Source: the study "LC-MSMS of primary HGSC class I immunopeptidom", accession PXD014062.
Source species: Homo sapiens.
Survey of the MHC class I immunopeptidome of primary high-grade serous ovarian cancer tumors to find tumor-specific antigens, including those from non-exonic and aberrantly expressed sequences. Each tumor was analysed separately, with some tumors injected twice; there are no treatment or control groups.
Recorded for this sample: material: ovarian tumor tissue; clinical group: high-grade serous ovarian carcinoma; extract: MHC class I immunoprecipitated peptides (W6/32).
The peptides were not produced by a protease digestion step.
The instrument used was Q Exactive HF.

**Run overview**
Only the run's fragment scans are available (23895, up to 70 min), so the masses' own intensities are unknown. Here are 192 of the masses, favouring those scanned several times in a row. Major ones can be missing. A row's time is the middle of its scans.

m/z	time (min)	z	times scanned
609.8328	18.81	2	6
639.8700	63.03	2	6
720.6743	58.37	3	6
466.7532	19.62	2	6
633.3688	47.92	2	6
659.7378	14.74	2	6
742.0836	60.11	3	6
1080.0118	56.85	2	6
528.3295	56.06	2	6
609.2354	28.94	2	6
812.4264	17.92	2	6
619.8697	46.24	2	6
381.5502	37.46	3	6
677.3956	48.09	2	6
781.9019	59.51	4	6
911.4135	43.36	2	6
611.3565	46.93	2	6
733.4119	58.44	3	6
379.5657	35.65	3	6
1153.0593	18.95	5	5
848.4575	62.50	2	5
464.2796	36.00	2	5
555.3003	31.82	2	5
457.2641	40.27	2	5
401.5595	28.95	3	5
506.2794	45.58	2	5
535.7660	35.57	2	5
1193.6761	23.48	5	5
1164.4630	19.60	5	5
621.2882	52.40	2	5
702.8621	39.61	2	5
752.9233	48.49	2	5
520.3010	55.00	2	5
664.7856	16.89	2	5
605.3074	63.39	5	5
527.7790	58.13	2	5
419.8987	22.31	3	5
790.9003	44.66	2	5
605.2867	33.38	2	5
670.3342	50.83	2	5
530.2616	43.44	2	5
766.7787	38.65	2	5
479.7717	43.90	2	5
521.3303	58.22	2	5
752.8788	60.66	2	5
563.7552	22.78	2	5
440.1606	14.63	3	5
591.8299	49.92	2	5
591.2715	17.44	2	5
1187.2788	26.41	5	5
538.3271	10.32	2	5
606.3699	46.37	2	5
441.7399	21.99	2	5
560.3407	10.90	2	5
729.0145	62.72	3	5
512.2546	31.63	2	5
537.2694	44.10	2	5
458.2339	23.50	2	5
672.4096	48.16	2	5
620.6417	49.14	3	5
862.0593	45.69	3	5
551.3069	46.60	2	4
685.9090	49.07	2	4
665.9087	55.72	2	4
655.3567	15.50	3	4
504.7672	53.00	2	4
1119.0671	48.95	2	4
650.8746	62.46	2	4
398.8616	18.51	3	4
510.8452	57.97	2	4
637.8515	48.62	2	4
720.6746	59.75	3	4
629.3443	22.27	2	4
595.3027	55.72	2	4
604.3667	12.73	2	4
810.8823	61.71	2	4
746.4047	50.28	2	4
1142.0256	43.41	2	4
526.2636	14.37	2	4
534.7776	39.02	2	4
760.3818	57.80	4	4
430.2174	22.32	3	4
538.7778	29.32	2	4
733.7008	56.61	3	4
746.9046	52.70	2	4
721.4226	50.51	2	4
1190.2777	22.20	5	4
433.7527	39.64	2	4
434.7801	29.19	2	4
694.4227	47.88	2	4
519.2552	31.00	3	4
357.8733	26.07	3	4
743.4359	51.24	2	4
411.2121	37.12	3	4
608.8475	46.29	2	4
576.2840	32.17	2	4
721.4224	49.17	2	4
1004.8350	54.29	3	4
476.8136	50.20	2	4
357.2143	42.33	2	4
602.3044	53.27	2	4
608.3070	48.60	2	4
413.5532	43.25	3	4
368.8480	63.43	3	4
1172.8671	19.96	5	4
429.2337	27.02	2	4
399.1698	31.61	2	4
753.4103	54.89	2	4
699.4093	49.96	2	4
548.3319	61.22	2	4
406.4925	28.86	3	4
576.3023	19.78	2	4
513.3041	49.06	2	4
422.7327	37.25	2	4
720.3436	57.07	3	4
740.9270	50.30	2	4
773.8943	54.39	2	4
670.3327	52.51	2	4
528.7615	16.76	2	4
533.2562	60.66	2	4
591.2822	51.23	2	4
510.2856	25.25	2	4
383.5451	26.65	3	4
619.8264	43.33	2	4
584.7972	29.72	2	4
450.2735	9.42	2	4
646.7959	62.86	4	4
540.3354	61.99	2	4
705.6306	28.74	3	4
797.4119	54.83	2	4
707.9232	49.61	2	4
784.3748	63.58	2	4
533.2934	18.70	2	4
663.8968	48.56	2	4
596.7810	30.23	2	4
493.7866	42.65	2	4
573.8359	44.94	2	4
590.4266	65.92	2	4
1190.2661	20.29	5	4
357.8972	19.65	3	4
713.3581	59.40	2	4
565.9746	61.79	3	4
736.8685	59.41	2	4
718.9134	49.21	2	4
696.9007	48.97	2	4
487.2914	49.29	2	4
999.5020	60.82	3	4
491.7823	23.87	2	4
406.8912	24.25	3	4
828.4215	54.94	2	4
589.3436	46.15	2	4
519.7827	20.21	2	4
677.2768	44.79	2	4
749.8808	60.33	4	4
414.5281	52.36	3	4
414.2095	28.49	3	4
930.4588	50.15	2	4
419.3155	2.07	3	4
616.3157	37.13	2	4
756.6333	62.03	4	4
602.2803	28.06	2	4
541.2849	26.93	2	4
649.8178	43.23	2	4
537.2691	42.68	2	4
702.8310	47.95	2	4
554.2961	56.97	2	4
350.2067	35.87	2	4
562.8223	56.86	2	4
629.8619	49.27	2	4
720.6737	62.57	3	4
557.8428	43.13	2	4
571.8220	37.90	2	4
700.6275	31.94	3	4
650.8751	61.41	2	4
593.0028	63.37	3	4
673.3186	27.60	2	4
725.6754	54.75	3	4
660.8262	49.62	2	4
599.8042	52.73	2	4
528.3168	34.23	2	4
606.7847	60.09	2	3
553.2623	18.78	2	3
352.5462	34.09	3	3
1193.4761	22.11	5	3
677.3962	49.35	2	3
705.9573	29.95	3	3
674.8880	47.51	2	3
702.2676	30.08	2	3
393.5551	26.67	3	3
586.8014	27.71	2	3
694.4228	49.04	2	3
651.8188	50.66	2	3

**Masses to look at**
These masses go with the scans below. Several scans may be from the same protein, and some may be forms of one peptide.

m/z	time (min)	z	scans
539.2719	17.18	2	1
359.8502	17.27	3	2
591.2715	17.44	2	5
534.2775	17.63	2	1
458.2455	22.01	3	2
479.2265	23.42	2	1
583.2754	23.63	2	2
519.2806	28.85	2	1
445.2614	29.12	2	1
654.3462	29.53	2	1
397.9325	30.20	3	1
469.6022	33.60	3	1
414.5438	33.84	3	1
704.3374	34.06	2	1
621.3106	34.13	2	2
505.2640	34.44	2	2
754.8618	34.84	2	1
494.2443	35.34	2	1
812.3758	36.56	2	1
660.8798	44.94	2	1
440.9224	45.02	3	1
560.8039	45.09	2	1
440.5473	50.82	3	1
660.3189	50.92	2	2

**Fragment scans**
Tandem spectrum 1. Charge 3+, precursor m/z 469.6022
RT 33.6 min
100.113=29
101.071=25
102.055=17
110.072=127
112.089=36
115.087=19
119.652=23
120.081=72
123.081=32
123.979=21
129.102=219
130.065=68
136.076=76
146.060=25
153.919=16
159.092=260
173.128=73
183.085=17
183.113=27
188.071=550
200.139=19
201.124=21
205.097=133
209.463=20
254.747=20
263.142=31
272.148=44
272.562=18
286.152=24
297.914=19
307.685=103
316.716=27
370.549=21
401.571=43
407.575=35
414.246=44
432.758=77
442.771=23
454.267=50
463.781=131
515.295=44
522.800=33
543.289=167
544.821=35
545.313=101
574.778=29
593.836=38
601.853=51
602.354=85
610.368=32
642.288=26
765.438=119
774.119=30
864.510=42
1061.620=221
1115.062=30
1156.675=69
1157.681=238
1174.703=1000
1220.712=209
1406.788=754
Ion assignments:
| m/z | ion |
|---|---|
| 205.10 | y1 |
| 765.44 | y5 |
| 864.51 | y6 |
| 432.76 | y6^2+ |
| 286.15 | b2 |
| 414.25 | b3 |
| 543.29 | b4 |
| 272.15 | b4^2+ |
| 463.78 | b7^2+ |
| 545.31 | b8^2+ |
| 601.85 | b9^2+ |
| 263.14 | b4-H2O^2+ |
| 515.30 | a4 |
| 1406.79 | p |
| 102.06 | immonium E |
| 136.08 | immonium Y |
| 159.09 | immonium W |
Interpretation: REKEVKRYLW
ID confidence: 99%
Protein: E3 ubiquitin-protein ligase RNF213 (RNF213, Q63HN8)

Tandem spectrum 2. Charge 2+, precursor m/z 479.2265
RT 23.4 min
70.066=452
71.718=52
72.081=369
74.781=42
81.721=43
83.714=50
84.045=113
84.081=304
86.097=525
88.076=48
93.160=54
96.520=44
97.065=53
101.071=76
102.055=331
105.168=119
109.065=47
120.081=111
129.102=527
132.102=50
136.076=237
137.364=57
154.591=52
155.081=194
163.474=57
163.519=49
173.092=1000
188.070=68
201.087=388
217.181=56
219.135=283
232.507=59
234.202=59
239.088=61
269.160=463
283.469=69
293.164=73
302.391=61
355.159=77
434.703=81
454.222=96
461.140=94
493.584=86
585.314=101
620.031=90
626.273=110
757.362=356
Ion assignments:
| m/z | ion |
|---|---|
| 132.10 | y1 |
| 269.16 | y2 |
| 585.31 | y5 |
| 293.16 | y5^2+ |
| 757.36 | y7 |
| 201.09 | b2 |
| 434.70 | y8-H2O^2+ |
| 173.09 | a2 |
| 454.22 | internal GKMH |
| 84.05 | immonium E-H2O |
| 84.08 | immonium K-NH3 |
| 86.10 | immonium L/I |
| 102.06 | immonium E |
Interpretation: AEGDGKMHI
ID confidence: 55%
Close rivals: anything else 45%
Protein: Metalloproteinase inhibitor 2 (TIMP2, P16035), if the peptide is right

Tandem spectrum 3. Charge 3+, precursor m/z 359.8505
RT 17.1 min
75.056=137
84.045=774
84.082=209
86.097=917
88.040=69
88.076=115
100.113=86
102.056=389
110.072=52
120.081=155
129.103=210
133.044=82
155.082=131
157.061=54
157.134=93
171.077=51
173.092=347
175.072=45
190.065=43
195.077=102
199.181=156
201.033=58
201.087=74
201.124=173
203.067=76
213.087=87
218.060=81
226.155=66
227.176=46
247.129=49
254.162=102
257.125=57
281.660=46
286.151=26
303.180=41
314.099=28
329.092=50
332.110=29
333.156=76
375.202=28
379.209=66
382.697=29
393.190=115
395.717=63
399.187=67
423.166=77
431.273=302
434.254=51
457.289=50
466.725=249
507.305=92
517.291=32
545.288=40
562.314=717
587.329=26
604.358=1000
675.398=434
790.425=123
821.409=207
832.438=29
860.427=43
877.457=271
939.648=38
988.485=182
Ion assignments:
| m/z | ion |
|---|---|
| 303.18 | y2 |
| 431.27 | y3 |
| 562.31 | y4 |
| 281.66 | y4^2+ |
| 675.40 | y5 |
| 790.43 | y6 |
| 395.72 | y6^2+ |
| 877.46 | y7 |
| 201.09 | b2 |
| 286.15 | y2-NH3 |
| 545.29 | y4-NH3 |
| 860.43 | y7-NH3 |
| 988.49 | y8-H2O |
| 173.09 | a2 |
| 314.10 | internal ESD-H2O |
| 332.11 | internal ESD |
| 84.05 | immonium E-H2O |
| 84.08 | immonium K-NH3 |
| 86.10 | immonium L/I |
| 88.04 | immonium D |
| 102.06 | immonium E |
Interpretation: AESDIMKRQ
ID confidence: 99%
Protein: Sodium/potassium-transporting ATPase subunit alpha-1 (ATP1A1, P05023) (or a close relative)

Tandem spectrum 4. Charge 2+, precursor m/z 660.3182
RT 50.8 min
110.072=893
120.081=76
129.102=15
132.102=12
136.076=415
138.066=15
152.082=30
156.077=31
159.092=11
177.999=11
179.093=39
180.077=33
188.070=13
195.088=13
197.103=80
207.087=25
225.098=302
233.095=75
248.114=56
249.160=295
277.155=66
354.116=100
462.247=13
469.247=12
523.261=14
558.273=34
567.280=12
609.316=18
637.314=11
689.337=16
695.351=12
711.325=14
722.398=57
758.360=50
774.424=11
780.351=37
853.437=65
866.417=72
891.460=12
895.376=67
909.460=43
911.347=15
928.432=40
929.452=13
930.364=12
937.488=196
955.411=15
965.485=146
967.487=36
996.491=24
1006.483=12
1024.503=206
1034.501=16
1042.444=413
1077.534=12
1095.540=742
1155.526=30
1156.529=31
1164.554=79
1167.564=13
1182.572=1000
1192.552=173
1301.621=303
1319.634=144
Ion assignments:
| m/z | ion |
|---|---|
| 462.25 | y3 |
| 609.32 | y4 |
| 722.40 | y5 |
| 853.44 | y6 |
| 967.49 | y7 |
| 1024.50 | y8 |
| 1095.54 | y9 |
| 1182.57 | y10 |
| 225.10 | b2 |
| 711.33 | b7 |
| 558.27 | b10^2+ |
| 1006.48 | y8-H2O |
| 1077.53 | y9-H2O |
| 1164.55 | y10-H2O |
| 207.09 | b2-H2O |
| 996.49 | b9-H2O |
| 197.10 | a2 |
| 1319.63 | p |
| 110.07 | immonium H |
| 120.08 | immonium F |
| 159.09 | immonium W |
Interpretation: HSAGNMLFRTW
ID confidence: 99%
Protein: E3 ubiquitin-protein ligase RNF213 (RNF213, Q63HN8)

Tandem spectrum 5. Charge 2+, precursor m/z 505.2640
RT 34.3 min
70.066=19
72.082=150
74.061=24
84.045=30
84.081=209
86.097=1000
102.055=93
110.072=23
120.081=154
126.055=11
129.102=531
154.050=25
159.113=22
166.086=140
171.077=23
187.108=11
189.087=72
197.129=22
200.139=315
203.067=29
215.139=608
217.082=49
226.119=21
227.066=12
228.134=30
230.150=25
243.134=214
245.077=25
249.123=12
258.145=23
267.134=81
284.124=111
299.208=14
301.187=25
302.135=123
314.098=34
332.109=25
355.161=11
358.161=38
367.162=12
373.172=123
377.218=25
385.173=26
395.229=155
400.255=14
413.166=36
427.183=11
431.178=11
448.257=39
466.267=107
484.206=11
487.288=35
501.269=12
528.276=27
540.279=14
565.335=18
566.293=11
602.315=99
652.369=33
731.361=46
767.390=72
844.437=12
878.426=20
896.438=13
Ion assignments:
| m/z | ion |
|---|---|
| 166.09 | y1 |
| 267.13 | y2 |
| 395.23 | y3 |
| 466.27 | y4 |
| 565.34 | y5 |
| 652.37 | y6 |
| 767.39 | y7 |
| 896.44 | y8 |
| 243.13 | b2 |
| 358.16 | b3 |
| 844.44 | b8 |
| 249.12 | y2-H2O |
| 377.22 | y3-H2O |
| 448.26 | y4-H2O |
| 878.43 | y8-H2O |
| 427.18 | b4-H2O |
| 215.14 | a2 |
| 159.11 | internal SV-CO |
| 187.11 | internal SV |
| 200.14 | internal AK |
| 203.07 | internal DS |
| 217.08 | internal ED-CO |
| 227.07 | internal ED-H2O |
| 230.15 | internal KT |
| 245.08 | internal ED |
| 258.15 | internal SVA |
| 284.12 | internal DSV-H2O |
| 299.21 | internal VAK |
| 301.19 | internal AKT |
| 302.14 | internal DSV |
| 314.10 | internal EDS-H2O |
| 332.11 | internal EDS |
| 373.17 | internal DSVA |
| 400.26 | internal VAKT |
| 431.18 | internal EDSV |
| 72.08 | immonium V |
| 74.06 | immonium T |
| 84.05 | immonium E-H2O |
| 84.08 | immonium K-NH3 |
| 86.10 | immonium L/I |
| 102.06 | immonium E |
| 120.08 | immonium F |
Interpretation: LEDSVAKTF
ID confidence: 99%
Protein: E3 ubiquitin-protein ligase RNF213 (RNF213, Q63HN8)

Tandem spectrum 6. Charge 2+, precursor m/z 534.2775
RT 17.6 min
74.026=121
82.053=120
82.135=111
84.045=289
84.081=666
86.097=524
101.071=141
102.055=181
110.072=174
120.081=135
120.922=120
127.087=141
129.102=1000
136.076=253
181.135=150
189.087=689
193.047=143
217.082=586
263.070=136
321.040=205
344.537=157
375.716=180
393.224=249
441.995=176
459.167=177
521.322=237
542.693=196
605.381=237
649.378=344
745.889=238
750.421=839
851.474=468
Ion assignments:
| m/z | ion |
|---|---|
| 393.22 | y3 |
| 521.32 | y4 |
| 649.38 | y5 |
| 750.42 | y6 |
| 375.72 | y6^2+ |
| 851.47 | y7 |
| 217.08 | b2 |
| 189.09 | a2 |
| 84.05 | immonium E-H2O |
| 84.08 | immonium K-NH3 |
| 101.07 | immonium Q |
| 102.06 | immonium E |
| 120.08 | immonium F |
Interpretation: SETTQKARF
ID confidence: 99%
Protein: Peroxisomal biogenesis factor 19 (PEX19, P40855)

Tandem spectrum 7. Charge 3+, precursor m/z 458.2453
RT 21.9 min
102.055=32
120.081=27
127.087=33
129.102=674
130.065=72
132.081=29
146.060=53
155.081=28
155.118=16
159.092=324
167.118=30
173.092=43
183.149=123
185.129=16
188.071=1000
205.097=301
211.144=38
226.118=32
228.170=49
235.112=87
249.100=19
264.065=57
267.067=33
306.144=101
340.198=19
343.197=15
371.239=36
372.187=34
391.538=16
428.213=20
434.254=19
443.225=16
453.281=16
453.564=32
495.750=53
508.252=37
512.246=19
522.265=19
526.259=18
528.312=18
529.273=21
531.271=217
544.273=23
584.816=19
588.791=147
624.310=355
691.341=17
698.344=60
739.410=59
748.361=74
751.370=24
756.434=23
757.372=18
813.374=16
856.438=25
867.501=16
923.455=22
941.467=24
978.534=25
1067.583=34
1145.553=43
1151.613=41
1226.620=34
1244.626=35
Ion assignments:
| m/z | ion |
|---|---|
| 205.10 | y1 |
| 306.14 | y2 |
| 691.34 | y6 |
| 748.36 | y7 |
| 1145.55 | y11 |
| 1244.63 | y12 |
| 228.17 | b2 |
| 528.31 | b5 |
| 739.41 | b8 |
| 867.50 | b9 |
| 434.25 | b9^2+ |
| 1067.58 | b11 |
| 584.82 | b12^2+ |
| 1226.62 | y12-H2O |
| 211.14 | b2-NH3 |
| 453.28 | b4-H2O |
| 978.53 | b10-H2O |
| 1151.61 | b12-NH3 |
| 340.20 | internal PGGK |
| 343.20 | internal VKD |
| 372.19 | internal GGKE |
| 102.06 | immonium E |
| 159.09 | immonium W |
Interpretation: KVKDGPGGKEATW
ID confidence: 99%
Protein: Sterol carrier protein 2 (SCP2, P22307)

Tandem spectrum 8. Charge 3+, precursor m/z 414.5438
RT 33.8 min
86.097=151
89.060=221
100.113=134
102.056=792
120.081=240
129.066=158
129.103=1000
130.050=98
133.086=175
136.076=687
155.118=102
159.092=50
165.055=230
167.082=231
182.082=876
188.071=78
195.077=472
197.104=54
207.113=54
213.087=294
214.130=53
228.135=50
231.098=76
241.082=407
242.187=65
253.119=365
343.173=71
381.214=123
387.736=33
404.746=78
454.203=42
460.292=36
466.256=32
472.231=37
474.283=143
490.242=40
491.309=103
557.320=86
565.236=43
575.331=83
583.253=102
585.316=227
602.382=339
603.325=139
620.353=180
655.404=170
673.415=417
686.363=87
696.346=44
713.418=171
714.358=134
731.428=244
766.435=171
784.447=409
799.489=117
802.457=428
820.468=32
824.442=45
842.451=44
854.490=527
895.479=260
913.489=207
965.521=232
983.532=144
Ion assignments:
| m/z | ion |
|---|---|
| 182.08 | y1 |
| 253.12 | y2 |
| 381.21 | y3 |
| 854.49 | y7 |
| 983.53 | y8 |
| 965.52 | y8-H2O |
| 241.08 | b2-H2O |
| 583.25 | b5-H2O |
| 102.06 | a1 |
| 231.10 | a2 |
| 343.17 | internal EGR |
| 460.29 | internal FLKA |
| 474.28 | internal GRFL |
| 490.24 | internal EGRF |
| 86.10 | immonium L/I |
| 120.08 | immonium F |
| 136.08 | immonium Y |
Interpretation: EEEGRFLKAY
ID confidence: 99%
Protein: E3 ubiquitin-protein ligase RNF213 (RNF213, Q63HN8)

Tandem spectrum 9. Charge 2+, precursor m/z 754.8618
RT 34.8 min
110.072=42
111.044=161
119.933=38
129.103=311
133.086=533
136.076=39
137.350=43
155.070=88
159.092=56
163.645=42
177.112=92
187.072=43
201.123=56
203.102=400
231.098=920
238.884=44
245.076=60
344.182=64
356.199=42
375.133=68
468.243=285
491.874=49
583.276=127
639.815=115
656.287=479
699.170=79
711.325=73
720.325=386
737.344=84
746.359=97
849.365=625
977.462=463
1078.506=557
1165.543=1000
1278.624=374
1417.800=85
Ion assignments:
| m/z | ion |
|---|---|
| 720.33 | y5 |
| 849.37 | y6 |
| 977.46 | y7 |
| 1078.51 | y8 |
| 1165.54 | y9 |
| 583.28 | y9^2+ |
| 1278.62 | y10 |
| 639.82 | y10^2+ |
| 231.10 | b2 |
| 344.18 | b3 |
| 203.10 | a2 |
| 201.12 | internal LS |
| 159.09 | immonium W |
Interpretation: TELSTKEMRNNW
ID confidence: 99%
Protein: E3 ubiquitin-protein ligase RNF213 (RNF213, Q63HN8)

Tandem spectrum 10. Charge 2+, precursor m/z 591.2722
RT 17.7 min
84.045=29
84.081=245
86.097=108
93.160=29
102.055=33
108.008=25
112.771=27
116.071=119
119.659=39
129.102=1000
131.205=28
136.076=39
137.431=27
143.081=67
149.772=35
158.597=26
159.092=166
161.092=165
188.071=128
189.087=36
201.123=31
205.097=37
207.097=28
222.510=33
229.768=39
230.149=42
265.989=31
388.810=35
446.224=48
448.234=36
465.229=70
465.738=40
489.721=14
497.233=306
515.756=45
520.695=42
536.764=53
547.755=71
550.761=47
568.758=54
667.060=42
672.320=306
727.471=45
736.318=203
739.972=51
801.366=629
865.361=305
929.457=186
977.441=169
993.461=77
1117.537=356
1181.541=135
Ion assignments:
| m/z | ion |
|---|---|
| 205.10 | y1 |
| 736.32 | y5 |
| 865.36 | y6 |
| 993.46 | y7 |
| 497.23 | y7^2+ |
| 547.76 | y8^2+ |
| 189.09 | b2 |
| 446.22 | b4 |
| 977.44 | b8 |
| 672.32 | y5-CH4SO |
| 801.37 | y6-CH4SO |
| 929.46 | y7-CH4SO |
| 465.23 | y7-CH4SO^2+ |
| 515.76 | y8-CH4SO^2+ |
| 161.09 | a2 |
| 1181.54 | p |
| 84.05 | immonium E-H2O |
| 84.08 | immonium K-NH3 |
| 102.06 | immonium E |
| 159.09 | immonium W |
Interpretation: STKEM[Oxidation]RNNW
ID confidence: 99%
Protein: E3 ubiquitin-protein ligase RNF213 (RNF213, Q63HN8)

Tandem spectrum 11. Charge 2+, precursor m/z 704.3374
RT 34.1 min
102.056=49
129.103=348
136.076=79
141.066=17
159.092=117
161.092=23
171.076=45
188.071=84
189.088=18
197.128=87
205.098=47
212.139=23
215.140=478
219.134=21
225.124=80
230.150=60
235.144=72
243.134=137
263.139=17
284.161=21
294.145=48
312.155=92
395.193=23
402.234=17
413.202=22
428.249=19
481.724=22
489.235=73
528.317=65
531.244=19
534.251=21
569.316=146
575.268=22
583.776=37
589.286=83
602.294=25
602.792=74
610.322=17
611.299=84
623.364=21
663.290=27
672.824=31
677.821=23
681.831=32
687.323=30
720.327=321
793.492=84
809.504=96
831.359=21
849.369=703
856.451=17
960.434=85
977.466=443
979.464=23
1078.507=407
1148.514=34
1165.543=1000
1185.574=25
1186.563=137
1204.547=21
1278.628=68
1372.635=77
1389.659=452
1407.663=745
Compared with scan 9, this peptide measures about 101.05 Da lighter. The peaks in common include scan 9's y5, y6, y7, y8, y9 and y10. Shifted by that mass: that scan's b3 to 243.13 (b2 here).
Ion assignments:
| m/z | ion |
|---|---|
| 205.10 | y1 |
| 589.29 | y4 |
| 720.33 | y5 |
| 849.37 | y6 |
| 977.47 | y7 |
| 489.24 | y7^2+ |
| 1078.51 | y8 |
| 1165.54 | y9 |
| 1278.63 | y10 |
| 243.13 | b2 |
| 602.29 | b10^2+ |
| 831.36 | y6-H2O |
| 960.43 | y7-NH3 |
| 531.24 | y8-NH3^2+ |
| 1148.51 | y9-NH3 |
| 225.12 | b2-H2O |
| 312.16 | b3-H2O |
| 413.20 | b4-H2O |
| 1185.57 | b10-H2O |
| 1186.56 | b10-NH3 |
| 102.06 | a1 |
| 215.14 | a2 |
| 1407.66 | p |
| 161.09 | internal ST-CO |
| 171.08 | internal ST-H2O |
| 189.09 | internal ST |
| 212.14 | internal TK-H2O |
| 230.15 | internal TK |
| 159.09 | immonium W |
Interpretation: ELSTKEMRNNW
ID confidence: 99%
Protein: E3 ubiquitin-protein ligase RNF213 (RNF213, Q63HN8)

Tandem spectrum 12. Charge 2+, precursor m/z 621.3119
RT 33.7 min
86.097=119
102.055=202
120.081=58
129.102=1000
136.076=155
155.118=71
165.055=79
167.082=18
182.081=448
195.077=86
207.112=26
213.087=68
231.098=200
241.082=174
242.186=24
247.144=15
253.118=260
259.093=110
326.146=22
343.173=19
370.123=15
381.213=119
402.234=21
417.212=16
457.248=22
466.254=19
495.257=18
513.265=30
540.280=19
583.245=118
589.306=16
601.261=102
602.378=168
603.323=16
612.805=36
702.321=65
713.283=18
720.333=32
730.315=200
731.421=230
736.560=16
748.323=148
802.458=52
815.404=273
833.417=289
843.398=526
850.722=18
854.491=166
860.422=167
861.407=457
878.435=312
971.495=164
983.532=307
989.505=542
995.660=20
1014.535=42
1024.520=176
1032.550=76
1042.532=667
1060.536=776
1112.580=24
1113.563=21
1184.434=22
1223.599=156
Same neutral mass as scan 8, in a different charge state and at about the same time. Shared peaks include scan 8's y1, y2, y3, y7 and y8.
Ion assignments:
| m/z | ion |
|---|---|
| 182.08 | y1 |
| 253.12 | y2 |
| 381.21 | y3 |
| 854.49 | y7 |
| 983.53 | y8 |
| 1112.58 | y9 |
| 259.09 | b2 |
| 601.26 | b5 |
| 748.32 | b6 |
| 861.41 | b7 |
| 989.51 | b8 |
| 495.26 | b8^2+ |
| 1060.54 | b9 |
| 241.08 | b2-H2O |
| 370.12 | b3-H2O |
| 583.25 | b5-H2O |
| 730.32 | b6-H2O |
| 843.40 | b7-H2O |
| 971.50 | b8-H2O |
| 1042.53 | b9-H2O |
| 102.06 | a1 |
| 231.10 | a2 |
| 720.33 | a6 |
| 833.42 | a7 |
| 1032.55 | a9 |
| 612.81 | p-NH3^2+ |
| 242.19 | internal LK |
| 343.17 | internal EGR |
| 86.10 | immonium L/I |
| 120.08 | immonium F |
| 136.08 | immonium Y |
Interpretation: EEEGRFLKAY
ID confidence: 99%
Protein: E3 ubiquitin-protein ligase RNF213 (RNF213, Q63HN8)

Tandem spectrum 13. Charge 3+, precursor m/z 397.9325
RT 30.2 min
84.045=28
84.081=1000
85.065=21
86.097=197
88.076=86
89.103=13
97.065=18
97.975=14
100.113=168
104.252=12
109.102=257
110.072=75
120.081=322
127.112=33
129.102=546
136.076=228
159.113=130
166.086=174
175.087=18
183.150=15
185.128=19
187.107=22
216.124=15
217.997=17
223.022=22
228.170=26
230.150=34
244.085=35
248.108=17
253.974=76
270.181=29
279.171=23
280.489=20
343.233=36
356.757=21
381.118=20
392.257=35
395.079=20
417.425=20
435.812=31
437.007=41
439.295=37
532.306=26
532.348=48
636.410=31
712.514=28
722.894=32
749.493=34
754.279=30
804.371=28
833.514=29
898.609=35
Ion assignments:
| m/z | ion |
|---|---|
| 166.09 | y1 |
| 279.17 | y2 |
| 636.41 | y5 |
| 749.49 | y6 |
| 439.30 | y7^2+ |
| 532.35 | y9^2+ |
| 270.18 | b5-NH3^2+ |
| 392.26 | p-NH3^3+ |
| 343.23 | internal IKT |
| 84.08 | immonium K-NH3 |
| 86.10 | immonium L/I |
| 120.08 | immonium F |
Interpretation: KSVKIKTKLF
ID confidence: 99%
Protein: THO complex subunit 2 (THOC2, Q8NI27)

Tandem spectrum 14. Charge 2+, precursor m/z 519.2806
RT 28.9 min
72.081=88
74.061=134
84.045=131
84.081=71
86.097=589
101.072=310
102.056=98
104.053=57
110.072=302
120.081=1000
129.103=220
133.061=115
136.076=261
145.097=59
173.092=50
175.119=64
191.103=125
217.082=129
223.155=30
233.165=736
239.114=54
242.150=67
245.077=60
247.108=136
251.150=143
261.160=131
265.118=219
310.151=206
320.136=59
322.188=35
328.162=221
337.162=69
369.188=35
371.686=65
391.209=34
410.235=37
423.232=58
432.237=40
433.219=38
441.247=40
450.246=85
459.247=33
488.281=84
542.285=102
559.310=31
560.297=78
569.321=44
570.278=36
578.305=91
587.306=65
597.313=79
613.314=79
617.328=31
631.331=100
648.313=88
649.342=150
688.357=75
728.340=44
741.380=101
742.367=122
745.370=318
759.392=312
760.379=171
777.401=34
Ion assignments:
| m/z | ion |
|---|---|
| 191.10 | y2 |
| 328.16 | y3 |
| 441.25 | y4 |
| 578.31 | y5 |
| 649.34 | y6 |
| 777.40 | y7 |
| 261.16 | b2 |
| 597.31 | b5 |
| 173.09 | y2-H2O |
| 310.15 | y3-H2O |
| 423.23 | y4-H2O |
| 560.30 | y5-H2O |
| 631.33 | y6-H2O |
| 759.39 | y7-H2O |
| 760.38 | y7-NH3 |
| 233.17 | a2 |
| 569.32 | a5 |
| 223.16 | internal HL-CO |
| 239.11 | internal HT |
| 242.15 | internal LQ |
| 251.15 | internal HL |
| 322.19 | internal AHL |
| 337.16 | internal QAH |
| 450.25 | internal LQAH |
| 459.25 | internal AHLH |
| 74.06 | immonium T |
| 84.05 | immonium Q-NH3 |
| 86.10 | immonium L/I |
| 101.07 | immonium Q |
| 110.07 | immonium H |
| 120.08 | immonium F |
Interpretation: FLQAHLHTA
ID confidence: 99%
Protein: E3 ubiquitin-protein ligase RNF213 (RNF213, Q63HN8)

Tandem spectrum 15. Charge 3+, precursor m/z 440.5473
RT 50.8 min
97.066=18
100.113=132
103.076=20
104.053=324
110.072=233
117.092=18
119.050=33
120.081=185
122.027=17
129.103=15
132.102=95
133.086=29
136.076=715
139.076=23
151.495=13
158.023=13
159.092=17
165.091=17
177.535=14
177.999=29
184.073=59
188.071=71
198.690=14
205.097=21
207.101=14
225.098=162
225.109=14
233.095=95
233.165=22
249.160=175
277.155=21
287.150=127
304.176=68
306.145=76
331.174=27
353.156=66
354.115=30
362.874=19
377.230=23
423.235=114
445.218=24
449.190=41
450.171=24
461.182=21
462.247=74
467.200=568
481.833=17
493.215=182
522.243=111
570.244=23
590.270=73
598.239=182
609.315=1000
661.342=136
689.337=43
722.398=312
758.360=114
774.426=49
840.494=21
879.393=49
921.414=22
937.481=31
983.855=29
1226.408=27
The same neutral mass as scan 4, in a different charge state and at about the same time. Shared peaks include scan 4's b2, y3, y4 and y5.
Ion assignments:
| m/z | ion |
|---|---|
| 205.10 | y1 |
| 306.15 | y2 |
| 462.25 | y3 |
| 609.32 | y4 |
| 722.40 | y5 |
| 225.10 | b2 |
| 353.16 | b4 |
| 467.20 | b5 |
| 598.24 | b6 |
| 445.22 | y3-NH3 |
| 449.19 | b5-H2O |
| 450.17 | b5-NH3 |
| 570.24 | a6 |
| 304.18 | internal FR |
| 104.05 | immonium M |
| 110.07 | immonium H |
| 120.08 | immonium F |
| 159.09 | immonium W |
Interpretation: HSAGNMLFRTW
ID confidence: 99%
Protein: E3 ubiquitin-protein ligase RNF213 (RNF213, Q63HN8)

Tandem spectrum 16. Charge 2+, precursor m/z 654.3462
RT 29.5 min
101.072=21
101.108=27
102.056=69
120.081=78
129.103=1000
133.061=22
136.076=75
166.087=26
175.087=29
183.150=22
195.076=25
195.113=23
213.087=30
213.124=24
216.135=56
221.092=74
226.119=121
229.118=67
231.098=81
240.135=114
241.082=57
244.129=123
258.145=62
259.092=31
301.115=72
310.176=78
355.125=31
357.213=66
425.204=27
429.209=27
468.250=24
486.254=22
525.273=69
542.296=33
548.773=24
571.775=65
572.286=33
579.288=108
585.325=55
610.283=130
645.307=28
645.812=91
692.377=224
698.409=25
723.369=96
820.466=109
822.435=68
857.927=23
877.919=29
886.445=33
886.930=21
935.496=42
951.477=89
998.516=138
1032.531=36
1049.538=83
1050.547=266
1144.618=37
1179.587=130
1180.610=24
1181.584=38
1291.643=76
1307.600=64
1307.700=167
Ion assignments:
| m/z | ion |
|---|---|
| 310.18 | y2 |
| 425.20 | y3 |
| 610.28 | y6 |
| 723.37 | y7 |
| 822.44 | y8 |
| 951.48 | y9 |
| 1050.55 | y10 |
| 1179.59 | y11 |
| 258.15 | b2 |
| 357.21 | b3 |
| 486.25 | b4 |
| 585.33 | b5 |
| 698.41 | b6 |
| 998.52 | b10 |
| 1032.53 | y10-H2O |
| 240.14 | b2-H2O |
| 468.25 | b4-H2O |
| 101.11 | a1 |
| 301.12 | internal GGAD |
| 102.06 | immonium E |
| 136.08 | immonium Y |
Interpretation: KEVEVIGGADKY
ID confidence: 99%
Protein: Thymidine kinase, cytosolic (TK1, P04183)

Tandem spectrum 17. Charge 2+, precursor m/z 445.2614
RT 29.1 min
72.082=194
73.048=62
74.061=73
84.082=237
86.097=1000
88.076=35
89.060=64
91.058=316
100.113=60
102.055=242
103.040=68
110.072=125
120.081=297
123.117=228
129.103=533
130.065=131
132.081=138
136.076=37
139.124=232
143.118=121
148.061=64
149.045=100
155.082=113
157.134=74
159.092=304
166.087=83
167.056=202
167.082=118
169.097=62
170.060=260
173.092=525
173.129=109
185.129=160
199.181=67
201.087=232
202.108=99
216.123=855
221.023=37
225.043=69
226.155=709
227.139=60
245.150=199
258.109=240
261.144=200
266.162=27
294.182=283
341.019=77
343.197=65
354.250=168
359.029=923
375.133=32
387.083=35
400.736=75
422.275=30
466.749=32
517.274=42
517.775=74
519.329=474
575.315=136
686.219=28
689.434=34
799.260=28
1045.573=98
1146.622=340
Ion assignments:
| m/z | ion |
|---|---|
| 166.09 | y1 |
| 294.18 | y2 |
| 422.28 | y3 |
| 519.33 | y4 |
| 689.43 | y6 |
| 201.09 | b2 |
| 258.11 | b3 |
| 400.74 | y7-H2O^2+ |
| 173.09 | a2 |
| 354.25 | internal PKK |
| 84.08 | immonium K-NH3 |
| 86.10 | immonium L/I |
| 102.06 | immonium E |
| 120.08 | immonium F |
Interpretation: AEGLPKKF
ID confidence: 99%
Protein: E3 ubiquitin-protein ligase RNF213 (RNF213, Q63HN8)

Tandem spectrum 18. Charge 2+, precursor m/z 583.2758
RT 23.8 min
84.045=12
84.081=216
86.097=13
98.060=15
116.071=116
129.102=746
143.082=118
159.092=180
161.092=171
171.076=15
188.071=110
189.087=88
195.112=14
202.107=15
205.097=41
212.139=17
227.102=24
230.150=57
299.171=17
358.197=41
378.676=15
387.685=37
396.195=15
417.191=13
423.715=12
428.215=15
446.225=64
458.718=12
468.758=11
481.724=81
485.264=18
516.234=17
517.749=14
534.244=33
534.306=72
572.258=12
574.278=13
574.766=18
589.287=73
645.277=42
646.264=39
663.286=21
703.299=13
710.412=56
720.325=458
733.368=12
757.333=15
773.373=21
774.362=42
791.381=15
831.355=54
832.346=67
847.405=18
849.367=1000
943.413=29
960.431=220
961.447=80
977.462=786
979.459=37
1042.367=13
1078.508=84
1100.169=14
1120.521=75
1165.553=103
Relative to scan 10, this peptide measures about 15.99 Da lighter. Recurring here: scan 10's b2, b4 and y1. Shifted by that mass: scan 10's b8 to 961.45, y5 to 720.33, y6 to 849.37, y7 to 977.46.
Ion assignments:
| m/z | ion |
|---|---|
| 205.10 | y1 |
| 589.29 | y4 |
| 720.33 | y5 |
| 849.37 | y6 |
| 977.46 | y7 |
| 1078.51 | y8 |
| 189.09 | b2 |
| 446.23 | b4 |
| 733.37 | b6 |
| 847.41 | b7 |
| 961.45 | b8 |
| 572.26 | y4-NH3 |
| 703.30 | y5-NH3 |
| 831.36 | y6-H2O |
| 832.35 | y6-NH3 |
| 960.43 | y7-NH3 |
| 171.08 | b2-H2O |
| 299.17 | b3-H2O |
| 428.22 | b4-H2O |
| 161.09 | a2 |
| 574.77 | p-NH3^2+ |
| 212.14 | internal TK-H2O |
| 230.15 | internal TK |
| 417.19 | internal EMR |
| 516.23 | internal MRNN |
| 84.05 | immonium E-H2O |
| 84.08 | immonium K-NH3 |
| 159.09 | immonium W |
Interpretation: STKEMRNNW
ID confidence: 99%
Protein: E3 ubiquitin-protein ligase RNF213 (RNF213, Q63HN8)

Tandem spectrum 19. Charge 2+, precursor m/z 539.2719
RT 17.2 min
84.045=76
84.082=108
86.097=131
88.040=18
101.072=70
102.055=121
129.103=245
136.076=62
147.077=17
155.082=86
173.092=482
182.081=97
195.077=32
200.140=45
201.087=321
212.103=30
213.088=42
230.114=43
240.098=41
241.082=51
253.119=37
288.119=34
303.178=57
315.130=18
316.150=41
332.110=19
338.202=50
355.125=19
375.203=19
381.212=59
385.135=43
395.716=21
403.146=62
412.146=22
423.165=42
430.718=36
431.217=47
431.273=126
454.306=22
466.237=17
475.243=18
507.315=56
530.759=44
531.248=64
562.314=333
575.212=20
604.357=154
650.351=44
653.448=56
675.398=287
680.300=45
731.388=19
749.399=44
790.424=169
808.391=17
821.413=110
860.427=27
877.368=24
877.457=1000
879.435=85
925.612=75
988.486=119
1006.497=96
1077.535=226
The same neutral mass as scan 3, at another charge and at about the same time. Recurring here: scan 3's b2, y2, y3, y4, y5, y6, y6^2+ and y7.
Ion assignments:
| m/z | ion |
|---|---|
| 147.08 | y1 |
| 303.18 | y2 |
| 431.27 | y3 |
| 562.31 | y4 |
| 675.40 | y5 |
| 338.20 | y5^2+ |
| 790.42 | y6 |
| 395.72 | y6^2+ |
| 877.46 | y7 |
| 1006.50 | y8 |
| 201.09 | b2 |
| 288.12 | b3 |
| 403.15 | b4 |
| 466.24 | b8^2+ |
| 860.43 | y7-NH3 |
| 430.72 | y7-NH3^2+ |
| 988.49 | y8-H2O |
| 385.14 | b4-H2O |
| 173.09 | a2 |
| 530.76 | p-NH3^2+ |
| 1077.54 | p |
| 316.15 | internal SDI |
| 332.11 | internal ESD |
| 84.05 | immonium E-H2O |
| 84.08 | immonium K-NH3 |
| 86.10 | immonium L/I |
| 88.04 | immonium D |
| 101.07 | immonium Q |
| 102.06 | immonium E |
Interpretation: AESDIMKRQ
ID confidence: 99%
Protein: Sodium/potassium-transporting ATPase subunit alpha-1 (ATP1A1, P05023) (or a close relative)

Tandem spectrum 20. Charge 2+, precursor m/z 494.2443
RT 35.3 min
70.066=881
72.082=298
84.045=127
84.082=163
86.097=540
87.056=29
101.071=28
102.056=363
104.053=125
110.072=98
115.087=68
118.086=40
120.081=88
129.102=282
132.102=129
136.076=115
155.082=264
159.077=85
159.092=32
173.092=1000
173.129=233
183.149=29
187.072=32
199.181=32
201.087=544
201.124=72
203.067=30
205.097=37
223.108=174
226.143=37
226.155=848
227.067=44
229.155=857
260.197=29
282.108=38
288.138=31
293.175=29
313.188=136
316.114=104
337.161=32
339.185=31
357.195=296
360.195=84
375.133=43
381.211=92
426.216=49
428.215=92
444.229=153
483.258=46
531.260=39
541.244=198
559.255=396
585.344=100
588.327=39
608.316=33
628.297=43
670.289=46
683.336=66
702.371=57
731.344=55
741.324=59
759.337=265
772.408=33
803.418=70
Ion assignments:
| m/z | ion |
|---|---|
| 132.10 | y1 |
| 229.16 | y2 |
| 360.20 | y3 |
| 585.34 | y5 |
| 293.18 | y5^2+ |
| 201.09 | b2 |
| 316.11 | b3 |
| 628.30 | b6 |
| 759.34 | b7 |
| 741.32 | b7-H2O |
| 173.09 | a2 |
| 731.34 | a7 |
| 203.07 | internal DS |
| 226.16 | internal PK |
| 313.19 | internal SPK |
| 357.20 | internal PKM |
| 428.22 | internal DSPK |
| 444.23 | internal SPKM |
| 70.07 | immonium P |
| 84.05 | immonium E-H2O |
| 84.08 | immonium K-NH3 |
| 86.10 | immonium L/I |
| 102.06 | immonium E |
| 104.05 | immonium M |
Interpretation: AEDSPKMPL
ID confidence: 99%
Protein: E3 ubiquitin-protein ligase RNF213 (RNF213, Q63HN8)

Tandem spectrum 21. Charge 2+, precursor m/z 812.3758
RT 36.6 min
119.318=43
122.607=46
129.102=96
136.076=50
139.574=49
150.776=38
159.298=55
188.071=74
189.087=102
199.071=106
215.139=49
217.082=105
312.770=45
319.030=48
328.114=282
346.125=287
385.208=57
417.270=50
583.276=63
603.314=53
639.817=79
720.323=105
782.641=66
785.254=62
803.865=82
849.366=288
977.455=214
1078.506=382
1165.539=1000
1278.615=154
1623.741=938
Relative to scan 9, the neutral mass is about 115.03 Da heavier. The peaks in common include scan 9's y5, y6, y7, y8, y9, y9^2+, y10 and y10^2+. Moved by the same mass: that scan's b2 to 346.13 (b3 here).
Ion assignments:
| m/z | ion |
|---|---|
| 720.32 | y5 |
| 849.37 | y6 |
| 977.46 | y7 |
| 1078.51 | y8 |
| 1165.54 | y9 |
| 583.28 | y9^2+ |
| 1278.62 | y10 |
| 639.82 | y10^2+ |
| 217.08 | b2 |
| 346.13 | b3 |
| 199.07 | b2-H2O |
| 328.11 | b3-H2O |
| 189.09 | a2 |
| 803.87 | p-NH3^2+ |
| 1623.74 | p |
Interpretation: DTELSTKEMRNNW
ID confidence: 99%
Protein: E3 ubiquitin-protein ligase RNF213 (RNF213, Q63HN8)

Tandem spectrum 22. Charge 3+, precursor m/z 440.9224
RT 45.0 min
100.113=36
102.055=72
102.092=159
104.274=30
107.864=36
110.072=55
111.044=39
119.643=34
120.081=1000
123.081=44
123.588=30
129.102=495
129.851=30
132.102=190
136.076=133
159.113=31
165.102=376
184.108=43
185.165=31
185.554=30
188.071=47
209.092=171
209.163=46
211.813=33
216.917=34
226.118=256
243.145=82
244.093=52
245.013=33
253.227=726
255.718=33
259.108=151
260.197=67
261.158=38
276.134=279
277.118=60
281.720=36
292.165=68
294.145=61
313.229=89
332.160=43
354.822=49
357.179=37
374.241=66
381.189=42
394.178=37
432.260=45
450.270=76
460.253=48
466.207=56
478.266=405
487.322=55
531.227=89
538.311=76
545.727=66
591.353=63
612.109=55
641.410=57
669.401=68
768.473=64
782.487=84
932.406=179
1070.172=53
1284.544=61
Ion assignments:
| m/z | ion |
|---|---|
| 132.10 | y1 |
| 260.20 | y2 |
| 374.24 | y3 |
| 487.32 | y4 |
| 292.17 | b2 |
| 478.27 | b4 |
| 591.35 | b5 |
| 460.25 | b4-H2O |
| 450.27 | a4 |
| 102.06 | immonium E |
| 136.08 | immonium Y |
Interpretation: KYSVINEINKI
ID confidence: 99%
Protein: E3 ubiquitin-protein ligase RNF213 (RNF213, Q63HN8)

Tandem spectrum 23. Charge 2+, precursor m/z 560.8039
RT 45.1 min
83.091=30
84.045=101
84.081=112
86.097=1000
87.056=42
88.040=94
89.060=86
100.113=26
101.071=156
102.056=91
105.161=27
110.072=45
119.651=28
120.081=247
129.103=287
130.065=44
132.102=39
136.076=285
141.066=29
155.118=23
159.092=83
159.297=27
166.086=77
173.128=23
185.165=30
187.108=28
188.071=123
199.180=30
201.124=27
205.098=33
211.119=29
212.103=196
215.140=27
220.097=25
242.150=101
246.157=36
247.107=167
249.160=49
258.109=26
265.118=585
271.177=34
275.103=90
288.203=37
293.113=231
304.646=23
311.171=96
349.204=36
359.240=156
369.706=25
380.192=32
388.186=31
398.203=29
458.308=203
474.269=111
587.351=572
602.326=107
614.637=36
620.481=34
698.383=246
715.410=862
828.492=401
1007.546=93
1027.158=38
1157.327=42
Ion assignments:
| m/z | ion |
|---|---|
| 132.10 | y1 |
| 288.20 | y2 |
| 359.24 | y3 |
| 458.31 | y4 |
| 587.35 | y5 |
| 715.41 | y6 |
| 828.49 | y7 |
| 293.11 | b2 |
| 271.18 | y2-NH3 |
| 698.38 | y6-NH3 |
| 349.20 | y6-H2O^2+ |
| 275.10 | b2-H2O |
| 388.19 | b3-H2O |
| 102.06 | a1 |
| 265.12 | a2 |
| 242.15 | internal LQ |
| 258.11 | internal QE |
| 84.05 | immonium E-H2O |
| 86.10 | immonium L/I |
| 101.07 | immonium Q |
| 136.08 | immonium Y |
Interpretation: EYLQEVARI
ID confidence: 99%
Protein: E3 ubiquitin-protein ligase RNF213 (RNF213, Q63HN8)

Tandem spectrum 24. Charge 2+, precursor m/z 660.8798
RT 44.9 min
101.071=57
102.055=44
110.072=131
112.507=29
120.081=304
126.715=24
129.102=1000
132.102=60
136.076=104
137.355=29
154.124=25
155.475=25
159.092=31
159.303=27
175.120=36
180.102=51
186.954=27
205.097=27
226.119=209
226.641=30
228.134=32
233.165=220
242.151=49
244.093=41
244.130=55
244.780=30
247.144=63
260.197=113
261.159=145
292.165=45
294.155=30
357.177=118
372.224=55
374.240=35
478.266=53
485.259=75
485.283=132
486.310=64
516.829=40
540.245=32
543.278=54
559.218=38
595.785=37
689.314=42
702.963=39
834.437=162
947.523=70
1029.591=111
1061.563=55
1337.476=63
Same neutral mass as scan 22, at another charge and at about the same time. Shared peaks include scan 22's b2, b4, y1, y2 and y3.
Ion assignments:
| m/z | ion |
|---|---|
| 132.10 | y1 |
| 260.20 | y2 |
| 374.24 | y3 |
| 1029.59 | y9 |
| 292.17 | b2 |
| 478.27 | b4 |
| 834.44 | b7 |
| 947.52 | b8 |
| 1061.56 | b9 |
| 102.06 | immonium E |
| 136.08 | immonium Y |
Interpretation: KYSVINEINKI
ID confidence: 99%
Protein: E3 ubiquitin-protein ligase RNF213 (RNF213, Q63HN8)

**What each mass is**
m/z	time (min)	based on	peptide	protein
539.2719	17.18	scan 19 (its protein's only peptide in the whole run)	AESDIMKRQ	ATP1A1 (or a close relative) (rests on one peptide)
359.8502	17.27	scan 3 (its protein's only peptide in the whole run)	AESDIMKRQ	ATP1A1 (or a close relative) (rests on one peptide)
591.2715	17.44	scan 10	STKEM[Oxidation]RNNW	RNF213
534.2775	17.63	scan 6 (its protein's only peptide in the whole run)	SETTQKARF	PEX19 (rests on one peptide)
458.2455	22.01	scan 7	KVKDGPGGKEATW	SCP2
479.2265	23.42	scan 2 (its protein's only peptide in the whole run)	AEGDGKMHI (uncertain)	TIMP2, if the peptide is right (rests on one peptide)
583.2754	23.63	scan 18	STKEMRNNW	RNF213
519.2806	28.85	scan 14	FLQAHLHTA	RNF213
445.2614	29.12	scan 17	AEGLPKKF	RNF213
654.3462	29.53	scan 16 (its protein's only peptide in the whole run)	KEVEVIGGADKY	TK1 (rests on one peptide)
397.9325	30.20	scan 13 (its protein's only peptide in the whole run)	KSVKIKTKLF	THOC2 (rests on one peptide)
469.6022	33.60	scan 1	REKEVKRYLW	RNF213
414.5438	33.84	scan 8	EEEGRFLKAY	RNF213
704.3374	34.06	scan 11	ELSTKEMRNNW	RNF213
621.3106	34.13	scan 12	EEEGRFLKAY	RNF213
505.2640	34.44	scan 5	LEDSVAKTF	RNF213
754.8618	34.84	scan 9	TELSTKEMRNNW	RNF213
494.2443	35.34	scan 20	AEDSPKMPL	RNF213
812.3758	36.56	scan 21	DTELSTKEMRNNW	RNF213
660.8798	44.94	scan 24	KYSVINEINKI	RNF213
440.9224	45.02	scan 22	KYSVINEINKI	RNF213
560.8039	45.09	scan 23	EYLQEVARI	RNF213
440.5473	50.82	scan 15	HSAGNMLFRTW	RNF213
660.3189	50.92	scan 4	HSAGNMLFRTW	RNF213

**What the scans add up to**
- Scans 1, 4, 5, 8, 9, 10, 11, 12, 14, 15, 17, 18, 20, 21, 22, 23 and 24: 13 peptides of E3 ubiquitin-protein ligase RNF213 (RNF213, Q63HN8). These scans cover residues 582-591, 987-995, 1627-1637, 2849-2857, 3299-3307, 3395-3405, 3732-3739, 4199-4208, 4224-4232 and 4665-4677 of its 5207 residues.